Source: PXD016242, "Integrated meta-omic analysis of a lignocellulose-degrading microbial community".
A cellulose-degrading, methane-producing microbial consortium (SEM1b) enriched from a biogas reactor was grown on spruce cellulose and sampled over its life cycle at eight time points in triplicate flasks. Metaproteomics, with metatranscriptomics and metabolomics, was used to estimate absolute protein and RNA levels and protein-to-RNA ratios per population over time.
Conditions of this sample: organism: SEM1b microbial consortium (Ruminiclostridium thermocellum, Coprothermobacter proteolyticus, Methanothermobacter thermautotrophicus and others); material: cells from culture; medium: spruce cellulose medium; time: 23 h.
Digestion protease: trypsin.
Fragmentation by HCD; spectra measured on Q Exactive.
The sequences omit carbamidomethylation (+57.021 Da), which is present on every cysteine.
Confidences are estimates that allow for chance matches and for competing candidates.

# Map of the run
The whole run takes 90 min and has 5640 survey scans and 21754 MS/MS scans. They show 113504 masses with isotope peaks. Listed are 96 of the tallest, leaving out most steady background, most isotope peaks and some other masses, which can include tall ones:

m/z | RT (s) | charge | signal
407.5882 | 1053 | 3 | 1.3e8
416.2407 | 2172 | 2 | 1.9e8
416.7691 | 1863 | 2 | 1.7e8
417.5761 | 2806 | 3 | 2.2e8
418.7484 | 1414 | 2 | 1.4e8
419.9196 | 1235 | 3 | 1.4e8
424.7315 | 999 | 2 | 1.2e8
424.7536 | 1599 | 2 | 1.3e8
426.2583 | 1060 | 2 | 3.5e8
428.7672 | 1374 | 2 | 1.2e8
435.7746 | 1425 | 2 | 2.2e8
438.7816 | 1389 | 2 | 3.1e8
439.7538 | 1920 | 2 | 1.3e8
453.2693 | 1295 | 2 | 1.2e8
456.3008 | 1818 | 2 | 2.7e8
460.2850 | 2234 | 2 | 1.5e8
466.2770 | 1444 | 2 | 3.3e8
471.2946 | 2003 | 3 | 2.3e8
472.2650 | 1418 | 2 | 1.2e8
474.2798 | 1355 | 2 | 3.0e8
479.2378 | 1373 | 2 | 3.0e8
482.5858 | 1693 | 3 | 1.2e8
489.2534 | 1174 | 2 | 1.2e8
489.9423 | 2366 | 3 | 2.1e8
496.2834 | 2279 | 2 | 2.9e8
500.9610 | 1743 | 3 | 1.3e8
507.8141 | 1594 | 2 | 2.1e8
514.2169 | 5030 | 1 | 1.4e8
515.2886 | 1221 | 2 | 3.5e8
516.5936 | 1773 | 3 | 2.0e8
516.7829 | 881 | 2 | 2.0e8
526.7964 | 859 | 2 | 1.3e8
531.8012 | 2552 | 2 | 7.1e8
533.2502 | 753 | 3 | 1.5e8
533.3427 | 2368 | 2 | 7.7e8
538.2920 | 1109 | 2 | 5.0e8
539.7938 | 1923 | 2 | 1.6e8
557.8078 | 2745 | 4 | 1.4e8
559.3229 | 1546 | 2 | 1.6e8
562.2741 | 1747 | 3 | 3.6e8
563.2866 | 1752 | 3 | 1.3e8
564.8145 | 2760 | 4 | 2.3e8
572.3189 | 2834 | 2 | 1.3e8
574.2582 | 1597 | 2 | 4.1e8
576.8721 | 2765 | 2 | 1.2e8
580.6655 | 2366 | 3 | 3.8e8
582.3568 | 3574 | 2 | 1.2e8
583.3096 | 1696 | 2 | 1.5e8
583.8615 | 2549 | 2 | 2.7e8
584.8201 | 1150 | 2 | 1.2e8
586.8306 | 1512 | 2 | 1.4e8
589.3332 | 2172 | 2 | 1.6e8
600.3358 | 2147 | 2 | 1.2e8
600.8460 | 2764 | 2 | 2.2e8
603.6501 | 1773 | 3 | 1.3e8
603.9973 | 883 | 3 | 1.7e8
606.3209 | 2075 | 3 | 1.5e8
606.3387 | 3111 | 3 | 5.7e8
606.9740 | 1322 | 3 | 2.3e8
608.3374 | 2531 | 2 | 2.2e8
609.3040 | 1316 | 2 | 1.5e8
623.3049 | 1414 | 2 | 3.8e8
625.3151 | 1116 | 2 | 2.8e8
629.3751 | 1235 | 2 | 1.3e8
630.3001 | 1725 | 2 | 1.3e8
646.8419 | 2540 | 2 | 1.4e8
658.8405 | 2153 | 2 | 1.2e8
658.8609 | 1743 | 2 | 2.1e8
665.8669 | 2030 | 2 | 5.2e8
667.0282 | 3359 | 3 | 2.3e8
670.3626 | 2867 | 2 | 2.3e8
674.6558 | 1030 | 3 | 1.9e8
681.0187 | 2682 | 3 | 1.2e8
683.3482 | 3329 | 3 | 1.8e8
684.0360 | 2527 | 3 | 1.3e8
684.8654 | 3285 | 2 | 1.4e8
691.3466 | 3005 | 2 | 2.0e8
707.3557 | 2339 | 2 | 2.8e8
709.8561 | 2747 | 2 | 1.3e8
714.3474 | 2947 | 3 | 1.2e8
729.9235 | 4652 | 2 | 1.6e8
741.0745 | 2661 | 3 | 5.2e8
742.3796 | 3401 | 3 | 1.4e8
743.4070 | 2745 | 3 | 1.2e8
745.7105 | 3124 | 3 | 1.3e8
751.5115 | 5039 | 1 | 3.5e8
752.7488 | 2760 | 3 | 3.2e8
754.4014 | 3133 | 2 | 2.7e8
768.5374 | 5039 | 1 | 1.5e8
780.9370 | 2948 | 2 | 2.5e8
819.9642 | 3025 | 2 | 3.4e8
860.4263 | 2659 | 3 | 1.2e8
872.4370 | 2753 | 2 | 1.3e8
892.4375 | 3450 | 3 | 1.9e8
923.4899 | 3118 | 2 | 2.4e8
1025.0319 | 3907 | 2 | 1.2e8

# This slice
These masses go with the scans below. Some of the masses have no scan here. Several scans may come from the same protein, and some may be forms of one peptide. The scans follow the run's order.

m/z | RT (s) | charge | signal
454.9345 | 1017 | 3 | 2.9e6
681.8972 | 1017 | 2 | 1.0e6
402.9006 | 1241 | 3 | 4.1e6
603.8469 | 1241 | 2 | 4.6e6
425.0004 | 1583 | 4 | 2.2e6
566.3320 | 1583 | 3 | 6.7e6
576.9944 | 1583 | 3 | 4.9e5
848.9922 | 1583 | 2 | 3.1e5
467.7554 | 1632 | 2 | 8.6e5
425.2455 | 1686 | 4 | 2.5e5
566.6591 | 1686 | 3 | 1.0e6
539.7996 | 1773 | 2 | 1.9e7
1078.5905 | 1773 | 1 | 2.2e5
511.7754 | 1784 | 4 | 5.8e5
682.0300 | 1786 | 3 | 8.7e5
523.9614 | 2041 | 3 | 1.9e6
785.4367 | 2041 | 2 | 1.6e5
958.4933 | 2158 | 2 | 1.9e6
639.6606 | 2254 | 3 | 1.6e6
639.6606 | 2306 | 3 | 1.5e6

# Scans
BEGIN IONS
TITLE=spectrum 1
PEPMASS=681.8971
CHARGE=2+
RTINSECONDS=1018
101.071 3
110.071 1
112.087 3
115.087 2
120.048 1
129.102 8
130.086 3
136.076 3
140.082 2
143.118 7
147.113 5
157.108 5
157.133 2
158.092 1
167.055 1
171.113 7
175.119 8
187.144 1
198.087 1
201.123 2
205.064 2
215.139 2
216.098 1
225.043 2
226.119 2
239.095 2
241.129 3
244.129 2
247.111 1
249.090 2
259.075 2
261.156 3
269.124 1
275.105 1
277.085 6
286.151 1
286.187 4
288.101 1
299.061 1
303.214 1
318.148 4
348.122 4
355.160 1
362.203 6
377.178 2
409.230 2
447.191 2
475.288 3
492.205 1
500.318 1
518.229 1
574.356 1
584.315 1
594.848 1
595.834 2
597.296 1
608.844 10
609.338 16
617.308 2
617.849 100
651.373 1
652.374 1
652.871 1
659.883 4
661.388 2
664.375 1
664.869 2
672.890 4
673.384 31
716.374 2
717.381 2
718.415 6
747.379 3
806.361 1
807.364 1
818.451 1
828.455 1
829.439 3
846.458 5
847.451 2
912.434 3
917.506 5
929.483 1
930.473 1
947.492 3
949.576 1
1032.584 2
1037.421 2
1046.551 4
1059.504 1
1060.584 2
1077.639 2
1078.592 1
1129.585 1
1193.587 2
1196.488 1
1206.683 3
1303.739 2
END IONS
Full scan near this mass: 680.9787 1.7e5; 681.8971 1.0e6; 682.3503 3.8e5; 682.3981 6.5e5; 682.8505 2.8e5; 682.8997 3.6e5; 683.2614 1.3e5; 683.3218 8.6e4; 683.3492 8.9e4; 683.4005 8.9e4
Assignment: REQGLYVTIRK - 99%
Peak labels: 147.11 y_1, 303.21 y_2, 949.58 y_8, 1077.64 y_9, 1206.68 y_10, 286.15 b_2, 584.32 b_5, 747.38 b_6, 947.49 b_8, 1060.58 b_9, 608.84 b_10++, 129.10 y_1-H2O, 130.09 y_1-NH3, 286.19 y_2-NH3, 500.32 y_4-NH3, 269.12 b_2-NH3, 929.48 b_8-H2O, 930.47 b_8-NH3, 1032.58 a_9, 672.89 precursor-H2O++, 673.38 precursor-NH3++, 101.07 imm Q, 112.09 imm R-NH3, 136.08 imm Y
Another precursor seems to contribute: AVM[Oxidation]EAQGSVLTNK, charge 2, m/z 682.35; its peaks: 171.11 b_2, 261.16 y_2, 318.15 b_3, 362.20 y_3, 447.19 b_4, 475.29 y_4, 518.23 b_5, 574.36 y_5, 661.39 y_6, 917.51 y_9, 1046.55 y_10, 1193.59 y_11

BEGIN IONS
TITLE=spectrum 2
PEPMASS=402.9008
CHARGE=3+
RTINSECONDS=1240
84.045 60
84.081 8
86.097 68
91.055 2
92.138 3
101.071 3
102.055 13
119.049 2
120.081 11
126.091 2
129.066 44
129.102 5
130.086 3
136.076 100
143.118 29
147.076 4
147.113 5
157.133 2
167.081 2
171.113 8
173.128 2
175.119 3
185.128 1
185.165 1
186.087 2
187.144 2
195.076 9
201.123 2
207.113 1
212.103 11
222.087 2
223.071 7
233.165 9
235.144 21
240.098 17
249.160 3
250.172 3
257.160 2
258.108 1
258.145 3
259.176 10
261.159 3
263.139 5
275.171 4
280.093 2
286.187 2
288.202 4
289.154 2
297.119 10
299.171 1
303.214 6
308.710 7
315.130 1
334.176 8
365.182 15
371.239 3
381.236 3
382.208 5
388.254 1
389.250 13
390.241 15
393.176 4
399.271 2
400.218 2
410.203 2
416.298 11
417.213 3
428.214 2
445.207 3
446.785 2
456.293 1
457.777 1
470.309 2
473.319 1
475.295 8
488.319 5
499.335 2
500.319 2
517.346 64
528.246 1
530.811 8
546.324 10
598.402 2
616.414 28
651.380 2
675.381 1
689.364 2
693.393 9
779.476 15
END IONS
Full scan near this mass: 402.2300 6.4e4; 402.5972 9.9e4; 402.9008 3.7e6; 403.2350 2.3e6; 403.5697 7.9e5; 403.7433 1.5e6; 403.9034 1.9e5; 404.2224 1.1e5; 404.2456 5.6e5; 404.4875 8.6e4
Compared with scan 1, this peptide measures about 156.10 Da lighter. Shared peaks include that scan's y_1 and y_2. Moved by the same mass: that scan's b_5 to 428.21 (b_4 here).
Assignment: EQGLYVTIRK - 99%
Peak labels: 147.11 y_1, 303.21 y_2, 416.30 y_3, 517.35 y_4, 259.18 y_4++, 616.41 y_5, 308.71 y_5++, 779.48 y_6, 390.24 y_6++, 446.79 y_7++, 475.30 y_8++, 258.11 b_2, 315.13 b_3, 428.21 b_4, 129.10 y_1-H2O, 130.09 y_1-NH3, 286.19 y_2-NH3, 399.27 y_3-NH3, 499.34 y_4-H2O, 500.32 y_4-NH3, 250.17 y_4-H2O++, 598.40 y_5-H2O, 381.24 y_6-H2O++, 530.81 y_9-NH3++, 240.10 b_2-H2O, 297.12 b_3-H2O, 410.20 b_4-H2O, 102.06 a_1, 400.22 a_4, 143.12 int. GL-CO, 171.11 int. GL, 173.13 int. VT-CO, 186.09 int. QG, 201.12 int. VT, 235.14 int. YV-CO, 263.14 int. YV, 299.17 int. QGL, 334.18 int. GLY, 371.24 int. TIR, 470.31 int. VTIR, 84.05 imm E-H2O, 84.08 imm K-NH3, 86.10 imm L/I, 101.07 imm Q, 136.08 imm Y

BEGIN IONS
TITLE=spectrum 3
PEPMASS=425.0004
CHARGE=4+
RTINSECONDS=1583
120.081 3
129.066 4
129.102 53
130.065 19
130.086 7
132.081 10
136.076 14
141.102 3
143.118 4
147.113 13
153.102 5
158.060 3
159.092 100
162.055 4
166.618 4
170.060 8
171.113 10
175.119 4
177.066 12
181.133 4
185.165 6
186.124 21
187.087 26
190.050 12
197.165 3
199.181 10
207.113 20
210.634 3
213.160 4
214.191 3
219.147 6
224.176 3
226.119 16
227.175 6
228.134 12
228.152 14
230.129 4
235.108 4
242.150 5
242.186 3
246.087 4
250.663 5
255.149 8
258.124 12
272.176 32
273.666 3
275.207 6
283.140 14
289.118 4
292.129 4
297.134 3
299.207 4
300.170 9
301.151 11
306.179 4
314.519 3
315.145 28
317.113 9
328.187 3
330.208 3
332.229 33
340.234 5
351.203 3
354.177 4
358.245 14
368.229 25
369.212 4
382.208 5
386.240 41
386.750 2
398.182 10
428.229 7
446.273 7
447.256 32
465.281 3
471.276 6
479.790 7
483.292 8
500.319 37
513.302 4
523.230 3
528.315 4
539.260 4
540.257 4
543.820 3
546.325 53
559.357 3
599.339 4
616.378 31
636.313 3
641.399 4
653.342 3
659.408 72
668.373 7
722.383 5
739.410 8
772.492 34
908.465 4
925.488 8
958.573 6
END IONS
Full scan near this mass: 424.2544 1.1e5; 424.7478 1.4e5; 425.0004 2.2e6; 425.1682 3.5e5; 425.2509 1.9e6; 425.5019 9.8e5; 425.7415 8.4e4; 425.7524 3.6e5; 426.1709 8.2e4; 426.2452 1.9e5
Assignment: KIGSPQGAWIIVDGKK - 99%
Peak labels: 147.11 y_1, 275.21 y_2, 332.23 y_3, 166.62 y_3++, 447.26 y_4, 546.33 y_5, 273.67 y_5++, 659.41 y_6, 330.21 y_6++, 772.49 y_7, 386.75 y_7++, 958.57 y_8, 479.79 y_8++, 543.82 y_10++, 242.19 b_2, 299.21 b_3, 386.24 b_4, 483.29 b_5, 242.15 b_5++, 306.18 b_6++, 668.37 b_7, 739.41 b_8, 925.49 b_9, 129.10 y_1-H2O, 130.09 y_1-NH3, 528.32 y_5-H2O, 641.40 y_6-H2O, 471.28 y_8-NH3++, 599.34 y_11-NH3++, 224.18 b_2-H2O, 141.10 b_3-H2O++, 368.23 b_4-H2O, 369.21 b_4-NH3, 465.28 b_5-H2O, 722.38 b_8-NH3, 908.47 b_9-NH3, 214.19 a_2, 358.25 a_4, 129.07 int. GA, 143.12 int. IG-CO, 171.11 int. IG, 185.17 int. IV-CO, 186.12 int. GK, 199.18 int. II-CO, 213.16 int. IV, 226.12 int. PQ, 227.18 int. II, 230.13 int. AW-CO, 258.12 int. AW, 272.18 int. WI-CO, 283.14 int. PQG, 300.17 int. WI, 301.15 int. DGK, 315.15 int. GAW, 328.19 int. IVD, 354.18 int. PQGA, 428.23 int. GAWI, 540.26 int. PQGAW, 653.34 int. PQGAWI, 159.09 imm W

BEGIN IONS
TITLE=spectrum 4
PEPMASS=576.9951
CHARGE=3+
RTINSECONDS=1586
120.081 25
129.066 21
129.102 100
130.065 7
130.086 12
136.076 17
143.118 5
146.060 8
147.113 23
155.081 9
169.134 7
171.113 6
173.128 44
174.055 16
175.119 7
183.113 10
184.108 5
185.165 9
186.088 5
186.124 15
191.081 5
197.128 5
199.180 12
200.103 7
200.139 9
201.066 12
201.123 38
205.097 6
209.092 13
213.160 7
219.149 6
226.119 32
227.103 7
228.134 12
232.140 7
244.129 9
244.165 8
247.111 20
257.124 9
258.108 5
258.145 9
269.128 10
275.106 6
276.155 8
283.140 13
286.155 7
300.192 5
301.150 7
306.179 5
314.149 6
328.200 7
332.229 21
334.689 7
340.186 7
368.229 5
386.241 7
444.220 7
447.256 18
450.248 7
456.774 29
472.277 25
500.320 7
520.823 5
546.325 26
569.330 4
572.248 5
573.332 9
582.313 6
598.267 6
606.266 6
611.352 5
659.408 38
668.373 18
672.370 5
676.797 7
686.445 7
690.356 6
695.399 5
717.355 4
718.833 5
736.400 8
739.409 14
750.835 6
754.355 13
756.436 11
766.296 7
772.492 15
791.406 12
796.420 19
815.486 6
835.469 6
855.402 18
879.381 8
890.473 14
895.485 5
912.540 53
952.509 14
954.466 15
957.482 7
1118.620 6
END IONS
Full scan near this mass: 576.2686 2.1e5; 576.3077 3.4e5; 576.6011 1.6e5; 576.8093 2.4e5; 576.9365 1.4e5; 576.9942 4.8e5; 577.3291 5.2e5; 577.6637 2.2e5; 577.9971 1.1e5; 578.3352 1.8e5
Compared with scan 3, the neutral mass is about 31.99 Da heavier. The peaks in common include scan 3's b_7, b_8, y_1, y_3, y_4, y_5, y_6 and y_7. Shifted by that mass: scan 3's b_9 to 957.48.
Assignment: KIGSPQGAW[Dioxidation]IIVDGKK - 90%
Peak labels: 147.11 y_1, 332.23 y_3, 447.26 y_4, 546.33 y_5, 659.41 y_6, 772.49 y_7, 1118.62 y_10, 672.37 y_12++, 386.24 b_4, 611.35 b_6, 306.18 b_6++, 668.37 b_7, 334.69 b_7++, 739.41 b_8, 957.48 b_9, 129.10 y_1-H2O, 130.09 y_1-NH3, 368.23 b_4-H2O

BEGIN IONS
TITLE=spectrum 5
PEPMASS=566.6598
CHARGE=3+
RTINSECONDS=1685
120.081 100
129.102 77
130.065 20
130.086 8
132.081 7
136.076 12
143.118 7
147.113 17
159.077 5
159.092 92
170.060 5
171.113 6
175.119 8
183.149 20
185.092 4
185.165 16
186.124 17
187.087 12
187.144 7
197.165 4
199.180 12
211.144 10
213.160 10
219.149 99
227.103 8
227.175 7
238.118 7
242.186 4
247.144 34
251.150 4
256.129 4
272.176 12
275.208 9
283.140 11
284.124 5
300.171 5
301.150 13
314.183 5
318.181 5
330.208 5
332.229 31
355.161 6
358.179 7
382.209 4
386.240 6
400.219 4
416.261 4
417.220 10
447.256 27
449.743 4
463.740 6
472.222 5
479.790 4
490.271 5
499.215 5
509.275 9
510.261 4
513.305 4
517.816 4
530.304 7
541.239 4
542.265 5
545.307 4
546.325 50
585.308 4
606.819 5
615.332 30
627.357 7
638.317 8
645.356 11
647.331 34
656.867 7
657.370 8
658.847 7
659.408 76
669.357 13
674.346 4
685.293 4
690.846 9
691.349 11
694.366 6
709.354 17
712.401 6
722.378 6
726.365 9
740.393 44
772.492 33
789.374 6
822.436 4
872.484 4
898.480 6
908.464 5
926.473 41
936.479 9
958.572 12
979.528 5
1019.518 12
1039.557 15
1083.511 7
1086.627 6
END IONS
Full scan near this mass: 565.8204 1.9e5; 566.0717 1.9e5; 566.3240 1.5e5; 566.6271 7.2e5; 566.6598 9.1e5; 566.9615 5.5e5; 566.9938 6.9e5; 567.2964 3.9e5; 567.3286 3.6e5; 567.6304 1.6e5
Compared with scan 3, the neutral mass is about 0.99 Da heavier. Shared peaks include scan 3's y_3, y_4, y_5, y_6, y_6++, y_7, y_8 and y_8++. Moved by the same mass: that scan's b_7 to 669.36, b_8 to 740.39, b_9 to 926.47.
Assignment: KIGSPQ[Deamidated]GAWIIVDGKK - 95%
Peak labels: 147.11 y_1, 275.21 y_2, 332.23 y_3, 447.26 y_4, 546.33 y_5, 659.41 y_6, 330.21 y_6++, 772.49 y_7, 958.57 y_8, 479.79 y_8++, 1086.63 y_10, 656.87 y_12++, 242.19 b_2, 386.24 b_4, 669.36 b_7, 740.39 b_8, 926.47 b_9, 463.74 b_9++, 1039.56 b_10, 129.10 y_1-H2O, 130.09 y_1-NH3, 722.38 b_8-H2O, 908.46 b_9-H2O, 712.40 a_8, 898.48 a_9, 284.12 int. PQ[Deamidated]G, 301.15 int. DGK, 355.16 int. PQ[Deamidated]GA, 400.22 int. VDGK, 541.24 int. PQ[Deamidated]GAW, 159.09 imm W, 657.37 y_12++ M+1

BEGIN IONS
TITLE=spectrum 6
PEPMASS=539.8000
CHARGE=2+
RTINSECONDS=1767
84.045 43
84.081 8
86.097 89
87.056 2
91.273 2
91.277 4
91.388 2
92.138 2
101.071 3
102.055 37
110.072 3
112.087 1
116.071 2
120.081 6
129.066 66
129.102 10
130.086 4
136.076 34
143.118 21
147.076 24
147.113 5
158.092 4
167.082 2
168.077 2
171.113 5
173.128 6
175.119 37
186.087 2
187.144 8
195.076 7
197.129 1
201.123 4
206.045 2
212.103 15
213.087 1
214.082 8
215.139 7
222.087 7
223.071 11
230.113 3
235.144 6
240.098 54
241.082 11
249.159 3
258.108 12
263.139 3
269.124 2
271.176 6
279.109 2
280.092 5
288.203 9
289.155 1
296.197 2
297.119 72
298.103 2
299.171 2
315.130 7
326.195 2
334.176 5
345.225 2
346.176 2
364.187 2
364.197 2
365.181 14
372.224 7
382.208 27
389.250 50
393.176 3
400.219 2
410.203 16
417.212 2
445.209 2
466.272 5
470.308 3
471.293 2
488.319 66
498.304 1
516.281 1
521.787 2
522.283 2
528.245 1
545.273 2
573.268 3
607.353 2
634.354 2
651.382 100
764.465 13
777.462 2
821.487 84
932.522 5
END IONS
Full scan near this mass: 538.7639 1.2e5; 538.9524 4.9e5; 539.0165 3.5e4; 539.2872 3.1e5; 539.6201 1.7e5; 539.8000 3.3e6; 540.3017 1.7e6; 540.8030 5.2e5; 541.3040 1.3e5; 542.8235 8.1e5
Against scan 2, this peptide measures about 128.10 Da lighter. Recurring here: scan 2's b_2 and b_3. Shifted by that mass: scan 2's y_2 to 175.12 (y_1 here), y_3 to 288.20 (y_2 here), y_4 to 389.25 (y_3 here), y_5 to 488.32 (y_4 here), y_6 to 651.38 (y_5 here).
Assignment: EQGLYVTIR - 99%
Peak labels: 175.12 y_1, 288.20 y_2, 389.25 y_3, 488.32 y_4, 651.38 y_5, 326.20 y_5++, 764.47 y_6, 821.49 y_7, 258.11 b_2, 315.13 b_3, 158.09 y_1-NH3, 271.18 y_2-NH3, 372.22 y_3-NH3, 470.31 y_4-H2O, 471.29 y_4-NH3, 634.35 y_5-NH3, 932.52 y_8-NH3, 466.27 y_8-H2O++, 240.10 b_2-H2O, 241.08 b_2-NH3, 297.12 b_3-H2O, 298.10 b_3-NH3, 410.20 b_4-H2O, 573.27 b_5-H2O, 102.06 a_1, 230.11 a_2, 143.12 int. GL-CO, 171.11 int. GL, 173.13 int. VT-CO, 186.09 int. QG, 187.14 int. TI-CO, 197.13 int. TI-H2O, 201.12 int. VT, 215.14 int. TI, 235.14 int. YV-CO, 263.14 int. YV, 299.17 int. QGL, 334.18 int. GLY, 346.18 int. YVT-H2O, 364.19 int. YVT, 84.05 imm E-H2O, 86.10 imm L/I, 101.07 imm Q, 112.09 imm R-NH3, 136.08 imm Y

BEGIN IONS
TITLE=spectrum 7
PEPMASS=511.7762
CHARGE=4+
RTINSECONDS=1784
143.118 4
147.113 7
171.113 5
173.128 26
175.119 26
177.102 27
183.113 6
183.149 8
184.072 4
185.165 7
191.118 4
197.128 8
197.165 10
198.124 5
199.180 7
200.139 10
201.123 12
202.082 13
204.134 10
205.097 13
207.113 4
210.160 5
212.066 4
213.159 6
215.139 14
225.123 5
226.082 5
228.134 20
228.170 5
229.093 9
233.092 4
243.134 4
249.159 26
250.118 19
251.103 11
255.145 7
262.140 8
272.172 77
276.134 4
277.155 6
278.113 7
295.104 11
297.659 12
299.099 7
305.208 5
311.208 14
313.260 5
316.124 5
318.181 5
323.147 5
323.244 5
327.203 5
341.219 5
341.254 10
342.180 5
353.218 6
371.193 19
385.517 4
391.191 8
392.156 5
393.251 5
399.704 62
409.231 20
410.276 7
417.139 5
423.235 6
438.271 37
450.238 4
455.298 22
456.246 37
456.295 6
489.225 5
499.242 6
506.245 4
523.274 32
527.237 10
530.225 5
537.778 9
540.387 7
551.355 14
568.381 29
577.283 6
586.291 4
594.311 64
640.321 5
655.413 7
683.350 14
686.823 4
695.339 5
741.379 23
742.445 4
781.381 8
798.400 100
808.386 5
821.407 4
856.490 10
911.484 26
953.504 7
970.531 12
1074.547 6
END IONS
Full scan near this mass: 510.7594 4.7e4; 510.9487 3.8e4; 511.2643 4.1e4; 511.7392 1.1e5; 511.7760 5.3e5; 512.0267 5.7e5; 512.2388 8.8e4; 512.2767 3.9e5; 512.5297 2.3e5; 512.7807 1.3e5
Assignment: KVLNLSSNNYLGFANHPR - 75%; alternatively KVINLSSNNYLGFANHPR - 20%
The sequence fits with Ile and with Leu.
Peak labels under the best match: 175.12 y_1, 272.17 y_2, 409.23 y_3, 523.27 y_4, 262.14 y_4++, 594.31 y_5, 297.66 y_5++, 741.38 y_6, 371.19 y_6++, 798.40 y_7, 399.70 y_7++, 911.48 y_8, 456.25 y_8++, 1074.55 y_9, 537.78 y_9++, 695.34 y_12++, 228.17 b_2, 341.25 b_3, 455.30 b_4, 568.38 b_5, 655.41 b_6, 742.45 b_7, 856.49 b_8, 970.53 b_9, 255.15 y_2-NH3, 506.25 y_4-NH3, 577.28 y_5-NH3, 781.38 y_7-NH3, 391.19 y_7-NH3++, 586.29 y_10-NH3++, 686.82 y_12-NH3++, 210.16 b_2-H2O, 323.24 b_3-H2O, 438.27 b_4-NH3, 551.36 b_5-NH3, 953.50 b_9-NH3, 313.26 a_3, 540.39 a_5, 143.12 int. LG-CO, 171.11 int. LG, 173.13 int. LS-CO, 177.10 int. GF-CO, 183.11 int. LS-H2O, 184.07 int. SN-H2O, 185.17 int. VL-CO, 200.14 int. LN-CO, 201.12 int. LS, 202.08 int. SN, 205.10 int. GF, 213.16 int. VL, 228.13 int. LN, 229.09 int. NN, 249.16 int. YL-CO, 250.12 int. NY-CO, 276.13 int. GFA, 277.16 int. YL, 278.11 int. NY, 316.12 int. SNN, 318.18 int. LGF, 323.15 int. ANH, 327.20 int. VLN, 341.22 int. LNL, 392.16 int. NNY

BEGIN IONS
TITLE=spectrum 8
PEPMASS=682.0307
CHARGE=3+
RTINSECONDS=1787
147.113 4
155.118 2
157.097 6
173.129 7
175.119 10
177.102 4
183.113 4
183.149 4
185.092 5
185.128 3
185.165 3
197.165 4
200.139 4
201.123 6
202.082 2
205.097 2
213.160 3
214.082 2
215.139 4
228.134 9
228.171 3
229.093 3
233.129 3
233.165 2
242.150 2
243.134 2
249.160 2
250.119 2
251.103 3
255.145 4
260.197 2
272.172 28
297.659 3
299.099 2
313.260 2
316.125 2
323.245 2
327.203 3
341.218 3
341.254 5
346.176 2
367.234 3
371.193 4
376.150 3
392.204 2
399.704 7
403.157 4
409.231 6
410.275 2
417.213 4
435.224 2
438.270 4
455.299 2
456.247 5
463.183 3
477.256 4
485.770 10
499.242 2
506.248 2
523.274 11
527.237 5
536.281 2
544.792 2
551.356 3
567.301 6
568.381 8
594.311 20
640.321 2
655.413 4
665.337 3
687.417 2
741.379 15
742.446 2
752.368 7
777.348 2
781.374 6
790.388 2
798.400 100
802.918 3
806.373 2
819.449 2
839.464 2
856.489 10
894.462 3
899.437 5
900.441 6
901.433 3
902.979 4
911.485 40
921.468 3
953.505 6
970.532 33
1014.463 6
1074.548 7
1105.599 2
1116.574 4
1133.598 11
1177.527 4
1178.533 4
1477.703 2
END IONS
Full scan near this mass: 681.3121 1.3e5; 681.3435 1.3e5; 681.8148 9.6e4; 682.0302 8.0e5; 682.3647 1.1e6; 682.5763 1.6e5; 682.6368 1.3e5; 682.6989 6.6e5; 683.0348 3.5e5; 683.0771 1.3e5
Assignment: KVLNLSSNNYLGFANHPR - 75%; alternatively KVINLSSNNYLGFANHPR - 20%
The sequence fits with Ile and with Leu.
Peak labels under the best match: 175.12 y_1, 272.17 y_2, 409.23 y_3, 523.27 y_4, 594.31 y_5, 297.66 y_5++, 741.38 y_6, 371.19 y_6++, 798.40 y_7, 399.70 y_7++, 911.49 y_8, 456.25 y_8++, 1074.55 y_9, 228.17 b_2, 341.25 b_3, 455.30 b_4, 568.38 b_5, 655.41 b_6, 742.45 b_7, 856.49 b_8, 970.53 b_9, 485.77 b_9++, 1133.60 b_10, 567.30 b_10++, 255.15 y_2-NH3, 392.20 y_3-NH3, 506.25 y_4-NH3, 781.37 y_7-NH3, 894.46 y_8-NH3, 900.44 y_16-NH3++, 323.25 b_3-H2O, 438.27 b_4-NH3, 551.36 b_5-NH3, 839.46 b_8-NH3, 953.51 b_9-NH3, 477.26 b_9-NH3++, 1116.57 b_10-NH3, 313.26 a_3, 1105.60 a_10, 173.13 int. LS-CO, 177.10 int. GF-CO, 183.11 int. LS-H2O, 185.17 int. VL-CO, 200.14 int. LN-CO, 201.12 int. LS, 202.08 int. SN, 205.10 int. GF, 213.16 int. VL, 228.13 int. LN, 229.09 int. NN, 316.13 int. SNN, 327.20 int. VLN, 341.22 int. LNL, 403.16 int. SSNN

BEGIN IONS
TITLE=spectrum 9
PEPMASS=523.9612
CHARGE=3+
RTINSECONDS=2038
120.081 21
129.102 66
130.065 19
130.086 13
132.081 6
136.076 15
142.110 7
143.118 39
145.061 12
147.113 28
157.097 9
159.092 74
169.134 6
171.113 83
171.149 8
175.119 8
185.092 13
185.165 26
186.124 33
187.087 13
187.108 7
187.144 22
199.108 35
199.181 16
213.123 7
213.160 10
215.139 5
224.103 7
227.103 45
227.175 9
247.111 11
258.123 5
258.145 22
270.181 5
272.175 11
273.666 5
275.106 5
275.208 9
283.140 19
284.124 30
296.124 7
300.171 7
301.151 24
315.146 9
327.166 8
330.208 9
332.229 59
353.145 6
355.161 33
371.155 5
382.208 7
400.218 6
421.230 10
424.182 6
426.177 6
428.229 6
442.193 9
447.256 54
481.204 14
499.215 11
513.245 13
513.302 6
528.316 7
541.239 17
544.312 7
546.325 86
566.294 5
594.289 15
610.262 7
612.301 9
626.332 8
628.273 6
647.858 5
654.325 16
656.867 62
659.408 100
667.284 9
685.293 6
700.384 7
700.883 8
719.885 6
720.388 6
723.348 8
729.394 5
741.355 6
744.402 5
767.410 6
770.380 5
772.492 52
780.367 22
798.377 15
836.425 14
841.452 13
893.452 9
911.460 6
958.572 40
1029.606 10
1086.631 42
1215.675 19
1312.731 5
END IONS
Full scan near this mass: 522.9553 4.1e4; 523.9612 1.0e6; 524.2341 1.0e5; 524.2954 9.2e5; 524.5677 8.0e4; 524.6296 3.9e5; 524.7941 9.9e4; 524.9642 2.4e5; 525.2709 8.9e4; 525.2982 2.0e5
Against scan 5, this peptide measures about 128.10 Da lighter. The peaks in common include scan 5's y_4, y_5, y_6, y_6++, y_7, y_8, y_10 and y_12++. Moved by the same mass: scan 5's b_4 to 258.15 (b_3 here), b_8 to 612.30 (b_7 here), b_9 to 798.38 (b_8 here), b_10 to 911.46 (b_9 here).
Assignment: IGSPQ[Deamidated]GAWIIVDGKK - 98%
Peak labels: 147.11 y_1, 275.21 y_2, 332.23 y_3, 447.26 y_4, 546.33 y_5, 273.67 y_5++, 659.41 y_6, 330.21 y_6++, 772.49 y_7, 958.57 y_8, 1029.61 y_9, 1086.63 y_10, 1215.68 y_11, 1312.73 y_12, 656.87 y_12++, 700.38 y_13++, 171.11 b_2, 258.15 b_3, 612.30 b_7, 798.38 b_8, 911.46 b_9, 129.10 y_1-H2O, 130.09 y_1-NH3, 528.32 y_5-H2O, 647.86 y_12-H2O++, 719.89 y_14-H2O++, 594.29 b_7-H2O, 780.37 b_8-H2O, 893.45 b_9-H2O, 143.12 a_2, 770.38 a_8, 145.06 int. GS, 157.10 int. SP-CO, 185.09 int. SP, 185.17 int. IV-CO, 186.12 int. GK, 199.11 int. PQ[Deamidated]-CO, 199.18 int. II-CO, 213.16 int. IV, 227.10 int. PQ[Deamidated], 227.18 int. II, 258.12 int. AW, 272.18 int. WI-CO, 284.12 int. PQ[Deamidated]G, 300.17 int. WI, 301.15 int. DGK, 315.15 int. GAW, 355.16 int. PQ[Deamidated]GA, 371.16 int. GSPQ[Deamidated], 400.22 int. VDGK, 428.23 int. GAWI, 541.24 int. PQ[Deamidated]GAW, 654.33 int. PQ[Deamidated]GAWI, 159.09 imm W, 700.88 y_13++ M+1, 720.39 y_14-H2O++ M+1

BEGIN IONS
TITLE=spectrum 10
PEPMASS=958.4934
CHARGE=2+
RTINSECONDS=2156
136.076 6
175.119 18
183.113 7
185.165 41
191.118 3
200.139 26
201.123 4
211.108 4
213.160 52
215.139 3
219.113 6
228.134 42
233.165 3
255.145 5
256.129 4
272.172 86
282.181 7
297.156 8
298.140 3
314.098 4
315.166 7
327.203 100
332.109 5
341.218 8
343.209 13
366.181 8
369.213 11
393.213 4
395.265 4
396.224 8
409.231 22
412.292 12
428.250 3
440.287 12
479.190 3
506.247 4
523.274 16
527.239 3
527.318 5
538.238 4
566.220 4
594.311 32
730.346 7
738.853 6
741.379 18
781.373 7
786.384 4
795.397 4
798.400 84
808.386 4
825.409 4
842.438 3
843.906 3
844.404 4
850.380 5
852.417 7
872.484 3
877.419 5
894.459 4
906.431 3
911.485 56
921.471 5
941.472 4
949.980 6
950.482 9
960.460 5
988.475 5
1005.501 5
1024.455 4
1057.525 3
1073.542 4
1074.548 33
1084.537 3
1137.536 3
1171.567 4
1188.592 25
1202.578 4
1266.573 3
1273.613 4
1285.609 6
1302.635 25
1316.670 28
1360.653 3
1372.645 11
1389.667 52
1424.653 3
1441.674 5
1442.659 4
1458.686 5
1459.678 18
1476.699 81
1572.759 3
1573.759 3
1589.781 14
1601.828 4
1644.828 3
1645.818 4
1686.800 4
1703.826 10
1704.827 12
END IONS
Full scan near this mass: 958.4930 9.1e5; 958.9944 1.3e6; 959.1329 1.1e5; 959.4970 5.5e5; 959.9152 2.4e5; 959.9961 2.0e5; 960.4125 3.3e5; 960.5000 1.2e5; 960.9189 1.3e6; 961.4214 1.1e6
Assignment: VLNLSSNNYLGFANHPR - 75%; alternatively VINLSSNNYLGFANHPR - 20%
The sequence fits with Ile and with Leu.
Peak labels under the best match: 175.12 y_1, 272.17 y_2, 409.23 y_3, 523.27 y_4, 594.31 y_5, 741.38 y_6, 798.40 y_7, 911.49 y_8, 1074.55 y_9, 1188.59 y_10, 1302.64 y_11, 1389.67 y_12, 1476.70 y_13, 738.85 y_13++, 1589.78 y_14, 795.40 y_14++, 1703.83 y_15, 852.42 y_15++, 213.16 b_2, 327.20 b_3, 440.29 b_4, 527.32 b_5, 842.44 b_8, 1005.50 b_9, 1644.83 b_15, 255.15 y_2-NH3, 506.25 y_4-NH3, 781.37 y_7-NH3, 894.46 y_8-NH3, 1057.53 y_9-NH3, 1171.57 y_10-NH3, 1285.61 y_11-NH3, 1372.65 y_12-NH3, 1458.69 y_13-H2O, 1459.68 y_13-NH3, 730.35 y_13-NH3++, 1572.76 y_14-NH3, 786.38 y_14-H2O++, 1686.80 y_15-NH3, 843.91 y_15-NH3++, 825.41 b_8-NH3, 988.48 b_9-NH3, 185.17 a_2, 412.29 a_4, 949.98 precursor-NH3++, 183.11 int. LS-H2O, 191.12 int. FA-CO, 200.14 int. LN-CO, 201.12 int. LS, 219.11 int. FA, 228.13 int. LN, 297.16 int. NLS-H2O, 315.17 int. NLS, 341.22 int. LNL, 428.25 int. LNLS, 479.19 int. SNNY, 136.08 imm Y, 844.40 y_15-NH3++ M+1, 950.48 precursor-NH3++ M+1, 1573.76 y_14-NH3 M+1, 1645.82 b_15 M+1, 1704.83 y_15 M+1

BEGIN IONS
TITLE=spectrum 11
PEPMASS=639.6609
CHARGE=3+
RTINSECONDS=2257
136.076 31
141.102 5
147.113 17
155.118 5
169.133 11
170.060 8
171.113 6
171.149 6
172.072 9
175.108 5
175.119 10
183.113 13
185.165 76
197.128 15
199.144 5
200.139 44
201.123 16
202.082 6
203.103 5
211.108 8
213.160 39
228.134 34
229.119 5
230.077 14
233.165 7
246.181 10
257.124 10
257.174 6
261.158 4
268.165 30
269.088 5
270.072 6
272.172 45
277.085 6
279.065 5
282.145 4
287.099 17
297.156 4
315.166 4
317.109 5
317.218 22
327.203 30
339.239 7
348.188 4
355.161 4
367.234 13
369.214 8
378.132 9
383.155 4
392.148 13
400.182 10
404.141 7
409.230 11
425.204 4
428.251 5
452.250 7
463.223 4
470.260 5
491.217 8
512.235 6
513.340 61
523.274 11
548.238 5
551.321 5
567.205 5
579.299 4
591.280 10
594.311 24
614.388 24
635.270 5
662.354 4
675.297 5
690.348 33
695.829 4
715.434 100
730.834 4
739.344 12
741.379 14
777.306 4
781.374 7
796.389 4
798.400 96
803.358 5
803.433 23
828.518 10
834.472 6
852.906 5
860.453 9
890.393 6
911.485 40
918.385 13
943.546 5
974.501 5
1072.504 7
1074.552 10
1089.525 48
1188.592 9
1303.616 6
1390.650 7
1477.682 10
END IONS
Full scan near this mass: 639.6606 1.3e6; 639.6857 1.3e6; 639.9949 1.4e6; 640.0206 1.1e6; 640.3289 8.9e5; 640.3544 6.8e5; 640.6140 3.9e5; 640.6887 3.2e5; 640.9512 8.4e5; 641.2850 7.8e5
Assignment: VLNLSSN[Deamidated]NYLGFANHPR - 45%; alternatively VINLSSN[Deamidated]NYLGFANHPR - 45%
The sequence fits with Ile and with Leu.
Peak labels under the best match: 175.12 y_1, 272.17 y_2, 409.23 y_3, 523.27 y_4, 594.31 y_5, 741.38 y_6, 798.40 y_7, 911.49 y_8, 1074.55 y_9, 1188.59 y_10, 1303.62 y_11, 1390.65 y_12, 695.83 y_12++, 1477.68 y_13, 739.34 y_13++, 852.91 y_15++, 213.16 b_2, 327.20 b_3, 781.37 y_7-NH3, 730.83 y_13-NH3++, 185.17 a_2, 297.16 int. NLS-H2O, 315.17 int. NLS, 317.11 int. SN[Deamidated]N, 404.14 int. SSN[Deamidated]N, 428.25 int. LNLS, 136.08 imm Y

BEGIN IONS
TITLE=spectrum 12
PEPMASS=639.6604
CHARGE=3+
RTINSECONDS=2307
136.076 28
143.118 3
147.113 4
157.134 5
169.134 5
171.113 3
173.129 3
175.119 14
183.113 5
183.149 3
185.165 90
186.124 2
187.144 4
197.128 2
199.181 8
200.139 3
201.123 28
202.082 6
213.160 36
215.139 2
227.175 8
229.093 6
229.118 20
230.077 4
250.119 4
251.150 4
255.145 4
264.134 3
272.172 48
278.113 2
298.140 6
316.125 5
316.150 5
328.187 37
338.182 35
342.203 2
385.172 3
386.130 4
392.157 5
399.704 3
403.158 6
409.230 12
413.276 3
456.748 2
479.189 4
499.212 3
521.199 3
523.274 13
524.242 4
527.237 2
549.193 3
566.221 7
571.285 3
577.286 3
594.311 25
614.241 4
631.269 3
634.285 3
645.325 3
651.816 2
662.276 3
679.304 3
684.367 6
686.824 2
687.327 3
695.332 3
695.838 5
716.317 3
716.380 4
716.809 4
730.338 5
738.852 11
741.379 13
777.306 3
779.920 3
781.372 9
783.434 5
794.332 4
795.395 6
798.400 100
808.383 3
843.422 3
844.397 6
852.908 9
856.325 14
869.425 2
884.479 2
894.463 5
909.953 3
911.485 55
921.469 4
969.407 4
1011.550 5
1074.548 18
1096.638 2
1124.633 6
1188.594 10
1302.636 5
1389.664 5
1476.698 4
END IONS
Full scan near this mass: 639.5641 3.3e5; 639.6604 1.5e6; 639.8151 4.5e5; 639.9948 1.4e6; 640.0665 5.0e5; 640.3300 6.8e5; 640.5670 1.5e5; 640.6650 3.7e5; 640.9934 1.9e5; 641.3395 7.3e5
Assignment: VLN[Deamidated]LSSNNYLGFANHPR - 50%; alternatively VIN[Deamidated]LSSNNYLGFANHPR - 50%
The sequence fits with Ile and with Leu.
Peak labels under the best match: 175.12 y_1, 272.17 y_2, 409.23 y_3, 523.27 y_4, 594.31 y_5, 741.38 y_6, 798.40 y_7, 399.70 y_7++, 911.49 y_8, 1074.55 y_9, 1188.59 y_10, 1302.64 y_11, 651.82 y_11++, 1389.66 y_12, 695.33 y_12++, 1476.70 y_13, 738.85 y_13++, 795.40 y_14++, 852.91 y_15++, 213.16 b_2, 328.19 b_3, 843.42 b_8, 255.15 y_2-NH3, 577.29 y_5-NH3, 781.37 y_7-NH3, 894.46 y_8-NH3, 686.82 y_12-NH3++, 730.34 y_13-NH3++, 844.40 y_15-NH3++, 185.17 a_2, 143.12 int. LG-CO, 171.11 int. LG, 173.13 int. LS-CO, 183.11 int. LS-H2O, 201.12 int. LS, 202.08 int. SN, 229.09 int. NN, 229.12 int. LN[Deamidated], 250.12 int. NY-CO, 278.11 int. NY, 298.14 int. N[Deamidated]LS-H2O, 316.13 int. SNN, 316.15 int. N[Deamidated]LS, 342.20 int. LN[Deamidated]L, 392.16 int. NNY, 403.16 int. SSNN, 479.19 int. SNNY, 136.08 imm Y, 687.33 y_12-NH3++ M+1, 695.84 y_12++ M+1

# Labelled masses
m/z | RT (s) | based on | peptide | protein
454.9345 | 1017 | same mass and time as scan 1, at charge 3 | REQGLYVTIRK | COPRO5265_1289
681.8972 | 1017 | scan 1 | REQGLYVTIRK | COPRO5265_1289
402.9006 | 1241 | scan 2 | EQGLYVTIRK | COPRO5265_1289
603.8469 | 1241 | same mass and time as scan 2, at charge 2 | EQGLYVTIRK | COPRO5265_1289
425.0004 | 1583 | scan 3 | KIGSPQGAWIIVDGKK | COPRO5265_1289
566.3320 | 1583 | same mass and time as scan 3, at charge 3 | KIGSPQGAWIIVDGKK | COPRO5265_1289
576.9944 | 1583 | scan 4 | KIGSPQGAW[Dioxidation]IIVDGKK | COPRO5265_1289
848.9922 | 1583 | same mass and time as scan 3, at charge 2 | KIGSPQGAWIIVDGKK | COPRO5265_1289
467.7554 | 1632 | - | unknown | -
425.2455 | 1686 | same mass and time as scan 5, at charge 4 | KIGSPQ[Deamidated]GAWIIVDGKK | COPRO5265_1289
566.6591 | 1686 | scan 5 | KIGSPQ[Deamidated]GAWIIVDGKK | COPRO5265_1289
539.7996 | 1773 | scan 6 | EQGLYVTIR | COPRO5265_1289
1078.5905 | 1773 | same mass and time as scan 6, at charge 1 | EQGLYVTIR | COPRO5265_1289
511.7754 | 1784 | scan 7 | KVLNLSSNNYLGFANHPR (I or L uncertain) | COPRO5265_1289
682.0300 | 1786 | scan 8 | KVLNLSSNNYLGFANHPR (I or L uncertain) | COPRO5265_1289
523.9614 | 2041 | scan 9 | IGSPQ[Deamidated]GAWIIVDGKK | COPRO5265_1289
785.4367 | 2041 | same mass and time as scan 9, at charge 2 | IGSPQ[Deamidated]GAWIIVDGKK | COPRO5265_1289
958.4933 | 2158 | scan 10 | VLNLSSNNYLGFANHPR (I or L uncertain) | COPRO5265_1289
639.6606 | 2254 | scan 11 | VLNLSSN[Deamidated]NYLGFANHPR (I or L uncertain) | COPRO5265_1289
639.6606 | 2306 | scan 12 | VLN[Deamidated]LSSNNYLGFANHPR (I or L uncertain) | COPRO5265_1289

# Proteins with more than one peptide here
- Scans 1, 2, 3, 4, 5, 6, 7, 8, 9, 10, 11 and 12: 7 peptides of 8-amino-7-oxononanoate synthase (COPRO5265_1289, B5Y9Z4, Coprothermobacter proteolyticus). These scans cover residues 14-56 of its 393 residues.